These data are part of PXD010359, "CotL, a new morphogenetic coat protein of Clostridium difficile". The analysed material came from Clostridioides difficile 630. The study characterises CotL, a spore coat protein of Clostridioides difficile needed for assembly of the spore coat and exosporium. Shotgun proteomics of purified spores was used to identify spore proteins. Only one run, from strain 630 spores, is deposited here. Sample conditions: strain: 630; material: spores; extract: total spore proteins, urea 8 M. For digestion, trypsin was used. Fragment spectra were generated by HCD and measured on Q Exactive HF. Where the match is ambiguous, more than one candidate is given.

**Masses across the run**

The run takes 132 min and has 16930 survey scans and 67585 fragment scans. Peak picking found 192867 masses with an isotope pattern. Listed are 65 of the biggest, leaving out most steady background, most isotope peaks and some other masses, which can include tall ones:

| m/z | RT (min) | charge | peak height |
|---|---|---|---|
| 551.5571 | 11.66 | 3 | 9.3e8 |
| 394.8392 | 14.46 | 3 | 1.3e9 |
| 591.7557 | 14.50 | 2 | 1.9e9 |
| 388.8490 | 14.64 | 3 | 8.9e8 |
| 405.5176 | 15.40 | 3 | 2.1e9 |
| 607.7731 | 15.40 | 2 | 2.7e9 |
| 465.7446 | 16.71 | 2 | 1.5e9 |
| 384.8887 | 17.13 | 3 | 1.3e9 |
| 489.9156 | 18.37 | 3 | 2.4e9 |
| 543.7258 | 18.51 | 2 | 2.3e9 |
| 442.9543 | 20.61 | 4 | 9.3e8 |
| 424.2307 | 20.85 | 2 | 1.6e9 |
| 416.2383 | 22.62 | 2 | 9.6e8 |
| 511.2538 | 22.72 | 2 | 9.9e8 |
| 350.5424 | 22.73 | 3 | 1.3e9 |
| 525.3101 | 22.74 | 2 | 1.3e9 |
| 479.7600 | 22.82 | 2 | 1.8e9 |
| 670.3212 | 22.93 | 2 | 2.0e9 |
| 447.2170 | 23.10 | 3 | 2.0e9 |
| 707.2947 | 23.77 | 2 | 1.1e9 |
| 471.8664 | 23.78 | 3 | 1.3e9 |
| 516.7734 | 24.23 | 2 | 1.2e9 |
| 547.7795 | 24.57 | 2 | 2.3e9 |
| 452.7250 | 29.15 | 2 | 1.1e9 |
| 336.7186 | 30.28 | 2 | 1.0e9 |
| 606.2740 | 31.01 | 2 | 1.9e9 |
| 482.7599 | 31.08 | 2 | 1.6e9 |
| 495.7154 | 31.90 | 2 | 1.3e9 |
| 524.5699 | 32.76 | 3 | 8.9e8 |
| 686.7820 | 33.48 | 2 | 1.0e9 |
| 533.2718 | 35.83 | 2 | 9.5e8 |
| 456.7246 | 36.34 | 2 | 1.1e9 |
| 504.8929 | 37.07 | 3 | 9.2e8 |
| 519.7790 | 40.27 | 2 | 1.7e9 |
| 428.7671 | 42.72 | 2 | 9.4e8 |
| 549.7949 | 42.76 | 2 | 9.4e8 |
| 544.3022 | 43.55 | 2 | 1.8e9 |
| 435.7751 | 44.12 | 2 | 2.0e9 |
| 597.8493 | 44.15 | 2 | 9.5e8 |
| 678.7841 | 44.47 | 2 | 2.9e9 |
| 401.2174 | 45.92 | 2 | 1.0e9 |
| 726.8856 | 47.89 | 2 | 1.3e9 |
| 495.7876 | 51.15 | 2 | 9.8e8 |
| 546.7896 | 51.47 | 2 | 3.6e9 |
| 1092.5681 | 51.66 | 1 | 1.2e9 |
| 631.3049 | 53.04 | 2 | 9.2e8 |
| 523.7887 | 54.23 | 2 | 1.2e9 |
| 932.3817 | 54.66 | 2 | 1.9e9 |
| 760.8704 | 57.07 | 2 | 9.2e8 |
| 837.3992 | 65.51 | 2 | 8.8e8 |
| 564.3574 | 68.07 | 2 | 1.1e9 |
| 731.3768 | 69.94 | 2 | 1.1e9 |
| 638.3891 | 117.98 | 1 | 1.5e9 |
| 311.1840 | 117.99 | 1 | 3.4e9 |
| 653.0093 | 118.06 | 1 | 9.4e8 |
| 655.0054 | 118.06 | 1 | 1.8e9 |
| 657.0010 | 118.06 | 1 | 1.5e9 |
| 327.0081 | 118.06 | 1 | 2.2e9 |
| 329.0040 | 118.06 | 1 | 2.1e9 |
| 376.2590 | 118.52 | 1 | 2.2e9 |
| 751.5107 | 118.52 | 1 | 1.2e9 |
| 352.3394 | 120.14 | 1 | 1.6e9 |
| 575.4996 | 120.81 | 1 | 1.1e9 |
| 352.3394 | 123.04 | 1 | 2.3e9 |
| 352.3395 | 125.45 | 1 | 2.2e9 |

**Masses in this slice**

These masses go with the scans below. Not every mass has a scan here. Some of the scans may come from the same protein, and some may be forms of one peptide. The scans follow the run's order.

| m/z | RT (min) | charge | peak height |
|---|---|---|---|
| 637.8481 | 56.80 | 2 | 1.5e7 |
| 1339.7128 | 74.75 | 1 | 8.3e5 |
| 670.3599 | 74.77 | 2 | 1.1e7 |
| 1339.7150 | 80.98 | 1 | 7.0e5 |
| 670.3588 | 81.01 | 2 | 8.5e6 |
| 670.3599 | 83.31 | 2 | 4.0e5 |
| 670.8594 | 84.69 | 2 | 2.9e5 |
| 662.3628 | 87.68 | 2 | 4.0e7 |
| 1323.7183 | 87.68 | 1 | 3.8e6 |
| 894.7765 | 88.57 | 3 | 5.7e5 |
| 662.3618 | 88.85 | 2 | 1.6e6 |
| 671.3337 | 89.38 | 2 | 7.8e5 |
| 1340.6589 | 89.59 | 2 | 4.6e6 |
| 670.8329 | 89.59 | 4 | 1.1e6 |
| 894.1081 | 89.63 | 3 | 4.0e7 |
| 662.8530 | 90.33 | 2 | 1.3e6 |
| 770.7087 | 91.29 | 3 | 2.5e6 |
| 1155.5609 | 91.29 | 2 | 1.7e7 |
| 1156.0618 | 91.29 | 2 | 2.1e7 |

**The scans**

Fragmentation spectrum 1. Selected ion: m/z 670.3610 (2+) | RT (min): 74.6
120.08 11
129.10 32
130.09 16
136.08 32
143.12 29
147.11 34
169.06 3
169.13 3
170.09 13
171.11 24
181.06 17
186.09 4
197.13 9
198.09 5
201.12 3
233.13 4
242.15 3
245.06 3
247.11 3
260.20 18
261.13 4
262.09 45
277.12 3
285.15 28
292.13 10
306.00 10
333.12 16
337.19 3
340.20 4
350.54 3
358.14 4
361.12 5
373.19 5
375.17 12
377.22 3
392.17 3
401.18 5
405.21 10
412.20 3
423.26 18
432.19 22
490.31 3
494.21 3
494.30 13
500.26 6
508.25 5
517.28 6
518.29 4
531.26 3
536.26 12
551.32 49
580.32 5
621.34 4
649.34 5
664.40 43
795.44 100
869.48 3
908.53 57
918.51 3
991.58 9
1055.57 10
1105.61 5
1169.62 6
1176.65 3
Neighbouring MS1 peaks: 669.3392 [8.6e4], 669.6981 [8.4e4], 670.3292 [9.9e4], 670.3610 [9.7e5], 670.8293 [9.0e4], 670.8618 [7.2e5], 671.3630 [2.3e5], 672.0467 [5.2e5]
Leading candidate: VANM(ox)IMLGAYLK
Match confidence: 99%
Source protein: Ferredoxin/flavodoxin oxidoreductase,gamma subunit (CD630_01180, Q18CK6)
Labelled peaks:
m/z 795.44: y7
m/z 908.53: y8
m/z 551.32: y5
m/z 262.09: internal-NM(ox)
m/z 664.40: y6
m/z 147.11: y1
m/z 129.10: y1-H2O
m/z 136.08: imm Y
m/z 143.12: a2
m/z 285.15: b3
m/z 171.11: b2
m/z 432.19: b4
m/z 423.26: y3
m/z 260.20: y2
m/z 333.12: internal-ANM(ox)
m/z 130.09: y1-NH3
m/z 494.30: y4
m/z 375.17: internal-NM(ox)I
m/z 405.21: internal-LGAY
m/z 292.13: internal-GAY
m/z 1055.57: y9
m/z 1169.62: y10
m/z 373.19: internal-MLGA
m/z 1105.61: y10-CH4SO
m/z 233.13: internal-M(ox)I-CO
m/z 261.13: internal-M(ox)I
m/z 186.09: internal-AN
m/z 392.17: internal-M(ox)IM
m/z 1176.65: y11-CH4SO
m/z 242.15: internal-LGA

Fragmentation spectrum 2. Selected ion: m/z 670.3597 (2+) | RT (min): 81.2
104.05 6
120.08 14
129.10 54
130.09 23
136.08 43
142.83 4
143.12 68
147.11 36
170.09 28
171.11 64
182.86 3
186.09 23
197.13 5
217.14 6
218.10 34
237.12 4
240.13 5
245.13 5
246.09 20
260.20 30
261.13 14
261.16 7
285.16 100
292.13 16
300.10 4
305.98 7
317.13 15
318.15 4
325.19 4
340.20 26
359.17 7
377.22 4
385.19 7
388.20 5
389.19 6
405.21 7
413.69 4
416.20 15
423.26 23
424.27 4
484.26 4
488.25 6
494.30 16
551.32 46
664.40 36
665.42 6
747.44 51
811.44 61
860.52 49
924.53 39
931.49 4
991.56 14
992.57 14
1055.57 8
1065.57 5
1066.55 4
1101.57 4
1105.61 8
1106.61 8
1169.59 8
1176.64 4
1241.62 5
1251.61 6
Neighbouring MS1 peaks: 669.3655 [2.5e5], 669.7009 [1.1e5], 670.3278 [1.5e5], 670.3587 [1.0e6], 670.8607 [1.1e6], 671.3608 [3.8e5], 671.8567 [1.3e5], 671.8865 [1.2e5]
Same precursor as scan 1, but 7 min later. A modification may sit on another residue here, which would move the fragments between the two sites. Recurring here: scan 1's b3, y1, y2, y3, y4, y5, y6 and y9.
Leading candidate: VANMIM(ox)LGAYLK
Match confidence: 99%
Source protein: Ferredoxin/flavodoxin oxidoreductase,gamma subunit (CD630_01180, Q18CK6)
Labelled peaks:
m/z 285.16: b3
m/z 143.12: a2
m/z 171.11: b2
m/z 811.44: y7
m/z 129.10: y1-H2O
m/z 747.44: y7-CH4SO
m/z 551.32: y5
m/z 136.08: imm Y
m/z 924.53: y8
m/z 664.40: y6
m/z 147.11: y1
m/z 218.10: internal-NM-CO
m/z 260.20: y2
m/z 186.09: internal-AN
m/z 130.09: y1-NH3
m/z 423.26: y3
m/z 246.09: internal-NM
m/z 494.30: y4
m/z 292.13: internal-GAY
m/z 317.13: internal-ANM
m/z 416.20: b4
m/z 992.57: y9-CH4SO M+1
m/z 991.56: y9-CH4SO
m/z 261.13: internal-IM(ox)
m/z 1105.61: y10-CH4SO
m/z 1055.57: y9
m/z 405.21: internal-LGAY
m/z 359.17: internal-NMI
m/z 217.14: internal-MI-CO
m/z 104.05: imm M
m/z 245.13: internal-MI
m/z 388.20: a4
m/z 318.15: internal-M(ox)LG
m/z 1176.64: y11-CH4SO

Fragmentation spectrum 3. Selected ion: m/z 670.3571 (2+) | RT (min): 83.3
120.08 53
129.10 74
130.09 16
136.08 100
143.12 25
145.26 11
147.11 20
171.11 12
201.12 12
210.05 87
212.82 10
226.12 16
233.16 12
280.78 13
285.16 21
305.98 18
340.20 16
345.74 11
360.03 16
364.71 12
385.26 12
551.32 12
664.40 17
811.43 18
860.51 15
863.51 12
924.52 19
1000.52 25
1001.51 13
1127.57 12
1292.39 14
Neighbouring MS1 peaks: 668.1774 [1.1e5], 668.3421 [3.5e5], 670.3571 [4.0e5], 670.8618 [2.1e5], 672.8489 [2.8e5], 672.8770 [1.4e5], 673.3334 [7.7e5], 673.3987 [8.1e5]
Same precursor as scan 2, but 2 min later. Recurring here: scan 2's b2, b3, y1, y5, y6, y7 and y8.
Leading candidate: VANMIM(ox)LGAYLK
Match confidence: 99%
Source protein: Ferredoxin/flavodoxin oxidoreductase,gamma subunit (CD630_01180, Q18CK6)
Labelled peaks:
m/z 136.08: imm Y
m/z 129.10: y1-H2O
m/z 143.12: a2
m/z 285.16: b3
m/z 147.11: y1
m/z 924.52: y8
m/z 811.43: y7
m/z 664.40: y6
m/z 130.09: y1-NH3
m/z 551.32: y5
m/z 171.11: b2

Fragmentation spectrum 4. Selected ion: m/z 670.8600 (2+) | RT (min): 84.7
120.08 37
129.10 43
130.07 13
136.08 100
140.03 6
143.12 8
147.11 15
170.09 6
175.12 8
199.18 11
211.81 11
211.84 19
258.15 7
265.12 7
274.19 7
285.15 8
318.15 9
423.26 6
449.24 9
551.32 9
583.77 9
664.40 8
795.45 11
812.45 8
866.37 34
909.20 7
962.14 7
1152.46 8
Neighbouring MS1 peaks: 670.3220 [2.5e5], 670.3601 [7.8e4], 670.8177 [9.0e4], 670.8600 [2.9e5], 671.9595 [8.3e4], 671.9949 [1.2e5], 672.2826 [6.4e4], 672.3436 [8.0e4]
Leading candidate: VANM(ox)IMLGAYLK at M+1
Match confidence: 80%
Not ruled out: VANMIM(ox)LGAYLK at M+1, 15%
Localization is not certain.
Source protein: Ferredoxin/flavodoxin oxidoreductase,gamma subunit (CD630_01180, Q18CK6)
Labelled peaks, taking the likeliest candidate:
m/z 136.08: imm Y
m/z 129.10: y1-H2O
m/z 147.11: y1
m/z 795.45: y7
m/z 551.32: y5
m/z 285.15: b3
m/z 143.12: a2
m/z 664.40: y6
m/z 423.26: y3

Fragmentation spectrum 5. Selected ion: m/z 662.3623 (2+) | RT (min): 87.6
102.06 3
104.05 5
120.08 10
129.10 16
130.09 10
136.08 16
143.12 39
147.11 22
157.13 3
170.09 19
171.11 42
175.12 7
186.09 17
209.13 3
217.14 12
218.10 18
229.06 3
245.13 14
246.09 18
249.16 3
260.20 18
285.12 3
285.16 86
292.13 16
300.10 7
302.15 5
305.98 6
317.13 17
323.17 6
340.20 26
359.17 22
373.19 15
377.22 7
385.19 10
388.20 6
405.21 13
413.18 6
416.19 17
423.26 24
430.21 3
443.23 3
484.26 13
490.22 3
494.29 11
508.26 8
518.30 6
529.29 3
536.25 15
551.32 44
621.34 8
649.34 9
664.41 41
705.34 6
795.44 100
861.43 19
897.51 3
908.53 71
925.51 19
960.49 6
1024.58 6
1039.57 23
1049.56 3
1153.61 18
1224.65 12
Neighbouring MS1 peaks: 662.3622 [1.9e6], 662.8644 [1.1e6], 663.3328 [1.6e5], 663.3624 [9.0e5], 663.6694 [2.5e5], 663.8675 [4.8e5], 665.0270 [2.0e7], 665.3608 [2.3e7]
Compared with scan 3, this peptide measures about 15.99 Da lighter. The peaks in common include that scan's b2, b3, y1, y5 and y6. Moved by the same mass: scan 3's y7 to 795.44, y8 to 908.53.
Leading candidate: VANMIMLGAYLK
Match confidence: 99%
Source protein: Ferredoxin/flavodoxin oxidoreductase,gamma subunit (CD630_01180, Q18CK6)
Labelled peaks:
m/z 795.44: y7
m/z 285.16: b3
m/z 908.53: y8
m/z 551.32: y5
m/z 171.11: b2
m/z 664.41: y6
m/z 143.12: a2
m/z 423.26: y3
m/z 1039.57: y9
m/z 359.17: internal-NMI
m/z 147.11: y1
m/z 246.09: internal-NM
m/z 260.20: y2
m/z 1153.61: y10
m/z 218.10: internal-NM-CO
m/z 317.13: internal-ANM
m/z 416.19: b4
m/z 186.09: internal-AN
m/z 129.10: y1-H2O
m/z 136.08: imm Y
m/z 292.13: internal-GAY
m/z 373.19: internal-MLGA
m/z 245.13: internal-MI
m/z 405.21: internal-LGAY
m/z 1224.65: y11
m/z 217.14: internal-MI-CO
m/z 494.29: y4
m/z 130.09: y1-NH3
m/z 388.20: a4
m/z 302.15: internal-MLG
m/z 104.05: imm M
m/z 490.22: internal-NMIM
m/z 430.21: internal-ANMI
m/z 529.29: b5

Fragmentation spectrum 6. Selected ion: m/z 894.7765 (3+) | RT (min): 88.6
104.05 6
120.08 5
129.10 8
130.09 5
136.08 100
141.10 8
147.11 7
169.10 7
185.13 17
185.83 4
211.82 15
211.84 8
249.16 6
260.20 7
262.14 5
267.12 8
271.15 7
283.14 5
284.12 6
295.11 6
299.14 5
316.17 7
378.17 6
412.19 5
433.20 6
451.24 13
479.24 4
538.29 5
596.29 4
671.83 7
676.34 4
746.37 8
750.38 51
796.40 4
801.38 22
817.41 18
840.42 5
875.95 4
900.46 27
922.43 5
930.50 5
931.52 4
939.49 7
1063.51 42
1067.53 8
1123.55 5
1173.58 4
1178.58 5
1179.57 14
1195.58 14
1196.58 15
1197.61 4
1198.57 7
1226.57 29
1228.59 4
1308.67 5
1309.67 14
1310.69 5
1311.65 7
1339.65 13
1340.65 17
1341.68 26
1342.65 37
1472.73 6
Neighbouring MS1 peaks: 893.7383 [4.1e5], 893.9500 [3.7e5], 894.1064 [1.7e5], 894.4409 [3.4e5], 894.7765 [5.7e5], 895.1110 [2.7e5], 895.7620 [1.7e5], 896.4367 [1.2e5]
Leading candidate: VDRTDVDVYYIPANELAAELGNDK at M+2
Match confidence: 90%
Not ruled out: VDRTDVDVYYIPAN(deam)ELAAELGNDK at M+1, 10%
The extra dalton could be deamidation or an isotope peak.
Source protein: Ferredoxin/flavodoxin oxidoreductase,gamma subunit (CD630_01180, Q18CK6)
Labelled peaks, taking the likeliest candidate:
m/z 136.08: imm Y
m/z 1063.51: b9
m/z 1226.57: b10
m/z 900.46: b8
m/z 1341.68: y13
m/z 801.38: b7
m/z 817.41: y8
m/z 1340.65: b11 M+1
m/z 185.13: internal-LA
m/z 1339.65: b11
m/z 141.10: internal-PA-CO
m/z 129.10: y1-H2O
m/z 746.37: y7
m/z 147.11: y1
m/z 169.10: internal-PA
m/z 378.17: internal-DVY
m/z 433.20: y4
m/z 412.19: internal-PANE
m/z 262.14: y2
m/z 283.14: internal-PAN
m/z 130.09: y1-NH3
m/z 930.50: y9
m/z 1173.58: y11

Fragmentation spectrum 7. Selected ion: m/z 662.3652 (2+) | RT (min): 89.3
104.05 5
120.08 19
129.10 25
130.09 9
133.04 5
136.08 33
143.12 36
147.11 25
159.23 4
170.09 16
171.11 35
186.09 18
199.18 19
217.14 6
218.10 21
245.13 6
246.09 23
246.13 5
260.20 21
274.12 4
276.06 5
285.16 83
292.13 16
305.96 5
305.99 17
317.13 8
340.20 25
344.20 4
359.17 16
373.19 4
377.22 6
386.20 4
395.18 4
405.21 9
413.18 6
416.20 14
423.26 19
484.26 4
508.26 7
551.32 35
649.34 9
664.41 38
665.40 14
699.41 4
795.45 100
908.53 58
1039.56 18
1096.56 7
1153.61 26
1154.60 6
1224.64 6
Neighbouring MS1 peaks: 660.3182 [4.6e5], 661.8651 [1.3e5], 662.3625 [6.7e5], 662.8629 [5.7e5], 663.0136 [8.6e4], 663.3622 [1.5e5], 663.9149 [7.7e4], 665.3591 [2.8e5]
The same precursor as scan 5, but 2 min later. The peaks in common include that scan's y3, y5, y6, y7, y8, y9, y10 and y11.
Leading candidate: VANMIMLGAYLK
Match confidence: 90%
Source protein: Ferredoxin/flavodoxin oxidoreductase,gamma subunit (CD630_01180, Q18CK6)
Labelled peaks:
m/z 795.45: y7
m/z 285.16: b3
m/z 908.53: y8
m/z 664.41: y6
m/z 143.12: a2
m/z 171.11: b2
m/z 551.32: y5
m/z 136.08: imm Y
m/z 1153.61: y10
m/z 129.10: y1-H2O
m/z 147.11: y1
m/z 246.09: internal-NM
m/z 260.20: y2
m/z 218.10: internal-NM-CO
m/z 423.26: y3
m/z 1039.56: y9
m/z 186.09: internal-AN
m/z 292.13: internal-GAY
m/z 359.17: internal-NMI
m/z 416.20: b4
m/z 130.09: y1-NH3
m/z 405.21: internal-LGAY
m/z 317.13: internal-ANM
m/z 1224.64: y11
m/z 245.13: internal-MI
m/z 217.14: internal-MI-CO
m/z 104.05: imm M
m/z 373.19: internal-MLGA

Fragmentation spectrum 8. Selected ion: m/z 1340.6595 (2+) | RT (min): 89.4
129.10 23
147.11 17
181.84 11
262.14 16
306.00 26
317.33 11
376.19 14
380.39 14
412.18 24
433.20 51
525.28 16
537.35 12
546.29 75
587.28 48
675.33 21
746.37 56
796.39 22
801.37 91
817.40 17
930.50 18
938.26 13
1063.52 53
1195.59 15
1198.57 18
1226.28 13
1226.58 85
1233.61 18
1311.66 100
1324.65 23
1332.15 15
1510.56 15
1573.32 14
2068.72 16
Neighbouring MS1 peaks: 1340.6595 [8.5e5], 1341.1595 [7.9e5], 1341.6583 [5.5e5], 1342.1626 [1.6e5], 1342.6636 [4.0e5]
Leading candidate: VDRTDVDVYYIPANELAAELGNDK
Match confidence: 99%
Source protein: Ferredoxin/flavodoxin oxidoreductase,gamma subunit (CD630_01180, Q18CK6)
Labelled peaks:
m/z 801.37: b7
m/z 1226.58: b10
m/z 546.29: y5
m/z 746.37: y7
m/z 1063.52: b9
m/z 433.20: y4
m/z 587.28: b5
m/z 412.18: internal-PANE
m/z 1324.65: y13-NH3
m/z 129.10: y1-H2O
m/z 675.33: y6
m/z 1233.61: y22++
m/z 930.50: y9
m/z 147.11: y1
m/z 817.40: y8
m/z 262.14: y2
m/z 1332.15: p-NH3++
m/z 376.19: y3

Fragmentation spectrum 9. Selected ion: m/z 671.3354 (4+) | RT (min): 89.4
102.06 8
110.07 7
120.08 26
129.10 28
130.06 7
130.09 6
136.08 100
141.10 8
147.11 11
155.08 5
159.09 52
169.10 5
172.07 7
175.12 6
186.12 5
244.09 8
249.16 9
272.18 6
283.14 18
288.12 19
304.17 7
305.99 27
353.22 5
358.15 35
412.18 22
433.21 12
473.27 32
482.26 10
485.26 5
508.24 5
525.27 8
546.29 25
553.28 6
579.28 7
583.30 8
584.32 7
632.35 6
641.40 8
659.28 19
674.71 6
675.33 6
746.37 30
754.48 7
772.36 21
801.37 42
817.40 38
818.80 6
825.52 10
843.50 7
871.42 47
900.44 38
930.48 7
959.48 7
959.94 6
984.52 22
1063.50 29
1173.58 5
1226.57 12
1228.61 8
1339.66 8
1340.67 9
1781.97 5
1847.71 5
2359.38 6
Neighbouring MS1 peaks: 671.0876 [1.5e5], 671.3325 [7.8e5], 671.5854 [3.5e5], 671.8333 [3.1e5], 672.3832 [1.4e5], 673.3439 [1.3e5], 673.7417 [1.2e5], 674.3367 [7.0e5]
Leading candidate: VDRTDVDVYYIPANELAAELGNDK at M+2
Match confidence: 99%
Source protein: Ferredoxin/flavodoxin oxidoreductase,gamma subunit (CD630_01180, Q18CK6)
Labelled peaks:
m/z 136.08: imm Y
m/z 801.37: b7
m/z 900.44: b8
m/z 817.40: y8
m/z 746.37: y7
m/z 1063.50: b9
m/z 129.10: y1-H2O
m/z 546.29: y5
m/z 412.18: internal-PANE
m/z 283.14: internal-PAN
m/z 1226.57: b10
m/z 433.21: y4
m/z 147.11: y1
m/z 1340.67: p++
m/z 1339.66: b11
m/z 102.06: imm E
m/z 959.48: b17-NH3++
m/z 930.48: y9
m/z 675.33: y6
m/z 130.09: y1-NH3
m/z 1173.58: y11

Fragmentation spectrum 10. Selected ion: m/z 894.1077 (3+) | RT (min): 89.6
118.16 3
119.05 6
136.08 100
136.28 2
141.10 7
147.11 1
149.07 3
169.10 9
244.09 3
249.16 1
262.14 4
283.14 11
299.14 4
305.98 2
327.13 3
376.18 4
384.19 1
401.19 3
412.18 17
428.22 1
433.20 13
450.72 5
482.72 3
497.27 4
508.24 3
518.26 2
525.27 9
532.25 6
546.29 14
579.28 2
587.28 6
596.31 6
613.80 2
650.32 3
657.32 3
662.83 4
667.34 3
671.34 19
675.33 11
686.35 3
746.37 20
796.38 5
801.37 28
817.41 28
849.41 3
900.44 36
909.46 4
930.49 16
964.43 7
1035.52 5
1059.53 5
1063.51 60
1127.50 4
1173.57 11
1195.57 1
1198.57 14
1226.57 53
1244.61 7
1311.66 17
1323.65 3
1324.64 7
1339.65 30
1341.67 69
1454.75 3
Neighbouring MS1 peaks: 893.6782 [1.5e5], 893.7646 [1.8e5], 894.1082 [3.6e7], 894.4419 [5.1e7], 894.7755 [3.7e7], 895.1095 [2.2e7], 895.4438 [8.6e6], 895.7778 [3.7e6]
Same neutral mass as scan 8, at another charge and at about the same time. Shared peaks include scan 8's y2, y3, y4, y5, y6, y7, y8 and y9.
Leading candidate: VDRTDVDVYYIPANELAAELGNDK
Match confidence: 99%
Source protein: Ferredoxin/flavodoxin oxidoreductase,gamma subunit (CD630_01180, Q18CK6)
Labelled peaks:
m/z 136.08: imm Y
m/z 1341.67: y13
m/z 1063.51: b9
m/z 1226.57: b10
m/z 900.44: b8
m/z 1339.65: b11
m/z 801.37: b7
m/z 817.41: y8
m/z 746.37: y7
m/z 671.34: y13++
m/z 1311.66: a11
m/z 412.18: internal-PANE
m/z 930.49: y9
m/z 1198.57: a10
m/z 546.29: y5
m/z 433.20: y4
m/z 675.33: y6
m/z 1173.57: y11
m/z 283.14: internal-PAN
m/z 525.27: internal-PANEL
m/z 169.10: internal-PA
m/z 1244.61: y12
m/z 1324.64: y13-NH3
m/z 141.10: internal-PA-CO
m/z 532.25: b9++
m/z 596.31: internal-PANELA
m/z 587.28: b5
m/z 1059.53: y10
m/z 450.72: b8++
m/z 262.14: y2
m/z 299.14: internal-YY-CO
m/z 662.83: y13-NH3++
m/z 376.18: y3
m/z 244.09: internal-NE
m/z 1323.65: y13-H2O
m/z 327.13: internal-YY
m/z 686.35: b6
m/z 657.32: y6-H2O
m/z 1454.75: y14
m/z 401.19: b7++
m/z 428.22: internal-ANEL
m/z 147.11: y1

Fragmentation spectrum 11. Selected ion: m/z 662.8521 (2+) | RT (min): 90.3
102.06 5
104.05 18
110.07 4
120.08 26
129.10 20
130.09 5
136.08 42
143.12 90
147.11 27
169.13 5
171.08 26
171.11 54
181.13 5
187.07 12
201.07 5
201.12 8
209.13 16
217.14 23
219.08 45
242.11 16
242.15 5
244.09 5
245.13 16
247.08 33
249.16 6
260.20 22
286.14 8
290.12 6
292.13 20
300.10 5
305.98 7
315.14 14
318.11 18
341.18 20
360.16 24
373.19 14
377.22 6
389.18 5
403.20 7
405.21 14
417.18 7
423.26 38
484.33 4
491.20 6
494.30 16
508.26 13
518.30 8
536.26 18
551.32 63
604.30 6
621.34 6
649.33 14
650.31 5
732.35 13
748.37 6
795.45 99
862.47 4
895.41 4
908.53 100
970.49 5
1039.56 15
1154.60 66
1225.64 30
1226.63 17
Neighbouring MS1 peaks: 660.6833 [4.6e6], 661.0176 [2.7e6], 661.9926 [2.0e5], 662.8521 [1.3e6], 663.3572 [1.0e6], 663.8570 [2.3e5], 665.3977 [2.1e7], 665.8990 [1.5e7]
Against scan 7, this peptide measures about 0.97 Da heavier. Shared peaks include scan 7's b2, y1, y2, y3, y5, y7, y8 and y9. Shifted by that mass: that scan's b4 to 417.18, y10 to 1154.60, y11 to 1225.64.
Leading candidate: VAN(deam)MIMLGAYLK
Match confidence: 99%
Source protein: Ferredoxin/flavodoxin oxidoreductase,gamma subunit (CD630_01180, Q18CK6)
Labelled peaks:
m/z 908.53: y8
m/z 795.45: y7
m/z 143.12: a2
m/z 1154.60: y10
m/z 551.32: y5
m/z 171.11: b2
m/z 219.08: internal-N(deam)M-CO
m/z 136.08: imm Y
m/z 423.26: y3
m/z 247.08: internal-N(deam)M
m/z 1225.64: y11
m/z 147.11: y1
m/z 360.16: internal-N(deam)MI
m/z 217.14: internal-MI-CO
m/z 260.20: y2
m/z 129.10: y1-H2O
m/z 292.13: internal-GAY
m/z 104.05: imm M
m/z 318.11: internal-AN(deam)M
m/z 245.13: internal-MI
m/z 494.30: y4
m/z 1039.56: y9
m/z 405.21: internal-LGAY
m/z 373.19: internal-MLGA
m/z 187.07: internal-AN(deam)
m/z 286.14: b3
m/z 417.18: b4
m/z 491.20: internal-N(deam)MIM
m/z 242.15: internal-LGA
m/z 130.09: y1-NH3
m/z 389.18: a4

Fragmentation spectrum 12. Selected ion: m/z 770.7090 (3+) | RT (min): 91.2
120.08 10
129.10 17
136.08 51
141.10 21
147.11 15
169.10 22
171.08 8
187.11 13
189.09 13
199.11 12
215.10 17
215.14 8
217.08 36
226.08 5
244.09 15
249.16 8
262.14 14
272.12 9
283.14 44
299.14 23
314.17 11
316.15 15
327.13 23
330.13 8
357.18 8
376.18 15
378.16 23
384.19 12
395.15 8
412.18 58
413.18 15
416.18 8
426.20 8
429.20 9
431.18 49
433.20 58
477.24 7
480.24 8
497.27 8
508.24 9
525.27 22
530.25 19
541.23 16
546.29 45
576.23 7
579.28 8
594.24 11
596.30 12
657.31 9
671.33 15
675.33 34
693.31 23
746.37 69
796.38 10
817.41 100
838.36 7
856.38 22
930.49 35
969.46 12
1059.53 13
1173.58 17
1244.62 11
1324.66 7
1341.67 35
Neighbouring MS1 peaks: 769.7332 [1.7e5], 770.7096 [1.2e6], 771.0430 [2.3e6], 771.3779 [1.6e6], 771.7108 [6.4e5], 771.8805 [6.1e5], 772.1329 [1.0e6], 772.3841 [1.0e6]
Compared with scan 10, this peptide measures about 370.20 Da lighter. Shared peaks include scan 10's y7, y8, y9, y10, y11, y12, y13 and y13++. Shifted by that mass: scan 10's b5 to 217.08 (b2 here), b6 to 316.15 (b3 here), b7 to 431.18 (b4 here), b8 to 530.25 (b5 here), b9 to 693.31 (b6 here).
Leading candidate: TDVDVYYIPANELAAELGNDK
Match confidence: 99%
Source protein: Ferredoxin/flavodoxin oxidoreductase,gamma subunit (CD630_01180, Q18CK6)
Labelled peaks:
m/z 817.41: y8
m/z 746.37: y7
m/z 412.18: internal-PANE
m/z 433.20: y4
m/z 136.08: imm Y
m/z 431.18: b4
m/z 546.29: y5
m/z 283.14: internal-PAN
m/z 217.08: b2
m/z 1341.67: y13
m/z 930.49: y9
m/z 675.33: y6
m/z 327.13: internal-YY
m/z 299.14: internal-YY-CO
m/z 378.16: internal-DVY
m/z 693.31: b6
m/z 169.10: internal-PA
m/z 525.27: internal-PANEL
m/z 856.38: b7
m/z 141.10: internal-PA-CO
m/z 530.25: b5
m/z 129.10: y1-H2O
m/z 1173.58: y11
m/z 215.10: internal-DV
m/z 541.23: internal-DVYY
m/z 316.15: b3
m/z 671.33: y13++
m/z 376.18: y3
m/z 147.11: y1
m/z 244.09: internal-NE
m/z 262.14: y2
m/z 189.09: a2
m/z 1059.53: y10
m/z 187.11: internal-DV-CO
m/z 969.46: b8
m/z 314.17: internal-VDV
m/z 1244.62: y12
m/z 272.12: internal-AAE
m/z 429.20: internal-DVDV
m/z 657.31: y6-H2O
m/z 357.18: internal-NEL
m/z 416.18: y4-NH3
m/z 426.20: internal-VYY
m/z 330.13: internal-DVD
m/z 477.24: internal-VDVY
m/z 838.36: b7-H2O
m/z 226.08: internal-NE-H2O

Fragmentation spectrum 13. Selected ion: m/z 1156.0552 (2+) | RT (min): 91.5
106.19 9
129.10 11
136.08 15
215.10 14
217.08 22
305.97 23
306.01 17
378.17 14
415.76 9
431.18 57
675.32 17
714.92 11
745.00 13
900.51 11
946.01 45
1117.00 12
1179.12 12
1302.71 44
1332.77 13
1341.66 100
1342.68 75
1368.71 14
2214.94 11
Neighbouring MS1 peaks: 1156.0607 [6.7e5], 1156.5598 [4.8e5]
Leading candidate: TDVDVYYIPANELAAELGNDK at M+1
Match confidence: 60%
Source protein: Ferredoxin/flavodoxin oxidoreductase,gamma subunit (CD630_01180, Q18CK6), if the peptide is right
Labelled peaks:
m/z 1341.66: y13
m/z 431.18: b4
m/z 217.08: b2
m/z 675.32: y6
m/z 136.08: imm Y
m/z 378.17: internal-DVY
m/z 129.10: y1-H2O

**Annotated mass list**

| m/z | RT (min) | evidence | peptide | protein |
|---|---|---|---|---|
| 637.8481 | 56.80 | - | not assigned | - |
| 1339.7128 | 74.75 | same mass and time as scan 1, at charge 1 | VANM(ox)IMLGAYLK | Ferredoxin/flavodoxin oxidoreductase,gamma subunit (Q18CK6) |
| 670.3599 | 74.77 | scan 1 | VANM(ox)IMLGAYLK | Ferredoxin/flavodoxin oxidoreductase,gamma subunit (Q18CK6) |
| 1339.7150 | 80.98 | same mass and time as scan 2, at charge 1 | VANMIM(ox)LGAYLK | Ferredoxin/flavodoxin oxidoreductase,gamma subunit (Q18CK6) |
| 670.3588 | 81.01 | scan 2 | VANMIM(ox)LGAYLK | Ferredoxin/flavodoxin oxidoreductase,gamma subunit (Q18CK6) |
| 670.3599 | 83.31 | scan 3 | VANMIM(ox)LGAYLK | Ferredoxin/flavodoxin oxidoreductase,gamma subunit (Q18CK6) |
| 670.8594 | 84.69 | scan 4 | VANM(ox)IMLGAYLK at M+1 (site uncertain) | Ferredoxin/flavodoxin oxidoreductase,gamma subunit (Q18CK6) |
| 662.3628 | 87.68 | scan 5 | VANMIMLGAYLK | Ferredoxin/flavodoxin oxidoreductase,gamma subunit (Q18CK6) |
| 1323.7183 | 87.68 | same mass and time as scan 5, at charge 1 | VANMIMLGAYLK | Ferredoxin/flavodoxin oxidoreductase,gamma subunit (Q18CK6) |
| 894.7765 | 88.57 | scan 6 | VDRTDVDVYYIPANELAAELGNDK at M+2 | Ferredoxin/flavodoxin oxidoreductase,gamma subunit (Q18CK6) |
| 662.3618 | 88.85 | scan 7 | VANMIMLGAYLK | Ferredoxin/flavodoxin oxidoreductase,gamma subunit (Q18CK6) |
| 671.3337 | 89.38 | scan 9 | VDRTDVDVYYIPANELAAELGNDK at M+2 | Ferredoxin/flavodoxin oxidoreductase,gamma subunit (Q18CK6) |
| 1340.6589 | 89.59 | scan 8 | VDRTDVDVYYIPANELAAELGNDK | Ferredoxin/flavodoxin oxidoreductase,gamma subunit (Q18CK6) |
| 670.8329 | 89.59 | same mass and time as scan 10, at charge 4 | VDRTDVDVYYIPANELAAELGNDK | Ferredoxin/flavodoxin oxidoreductase,gamma subunit (Q18CK6) |
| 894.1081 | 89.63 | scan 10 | VDRTDVDVYYIPANELAAELGNDK | Ferredoxin/flavodoxin oxidoreductase,gamma subunit (Q18CK6) |
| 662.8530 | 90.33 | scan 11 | VAN(deam)MIMLGAYLK | Ferredoxin/flavodoxin oxidoreductase,gamma subunit (Q18CK6) |
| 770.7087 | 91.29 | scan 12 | TDVDVYYIPANELAAELGNDK | Ferredoxin/flavodoxin oxidoreductase,gamma subunit (Q18CK6) |
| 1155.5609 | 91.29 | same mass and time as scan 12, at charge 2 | TDVDVYYIPANELAAELGNDK | Ferredoxin/flavodoxin oxidoreductase,gamma subunit (Q18CK6) |
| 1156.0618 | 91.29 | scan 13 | TDVDVYYIPANELAAELGNDK at M+1 (uncertain) | Ferredoxin/flavodoxin oxidoreductase,gamma subunit (Q18CK6), if the peptide is right |

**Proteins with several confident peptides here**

- Scans 1, 2, 3, 4, 5, 6, 7, 8, 9, 10, 11 and 12: 3 peptides of Ferredoxin/flavodoxin oxidoreductase,gamma subunit (CD630_01180, Q18CK6). These scans cover residues 104-139 of its 185 residues. Scan 13 may belong here too.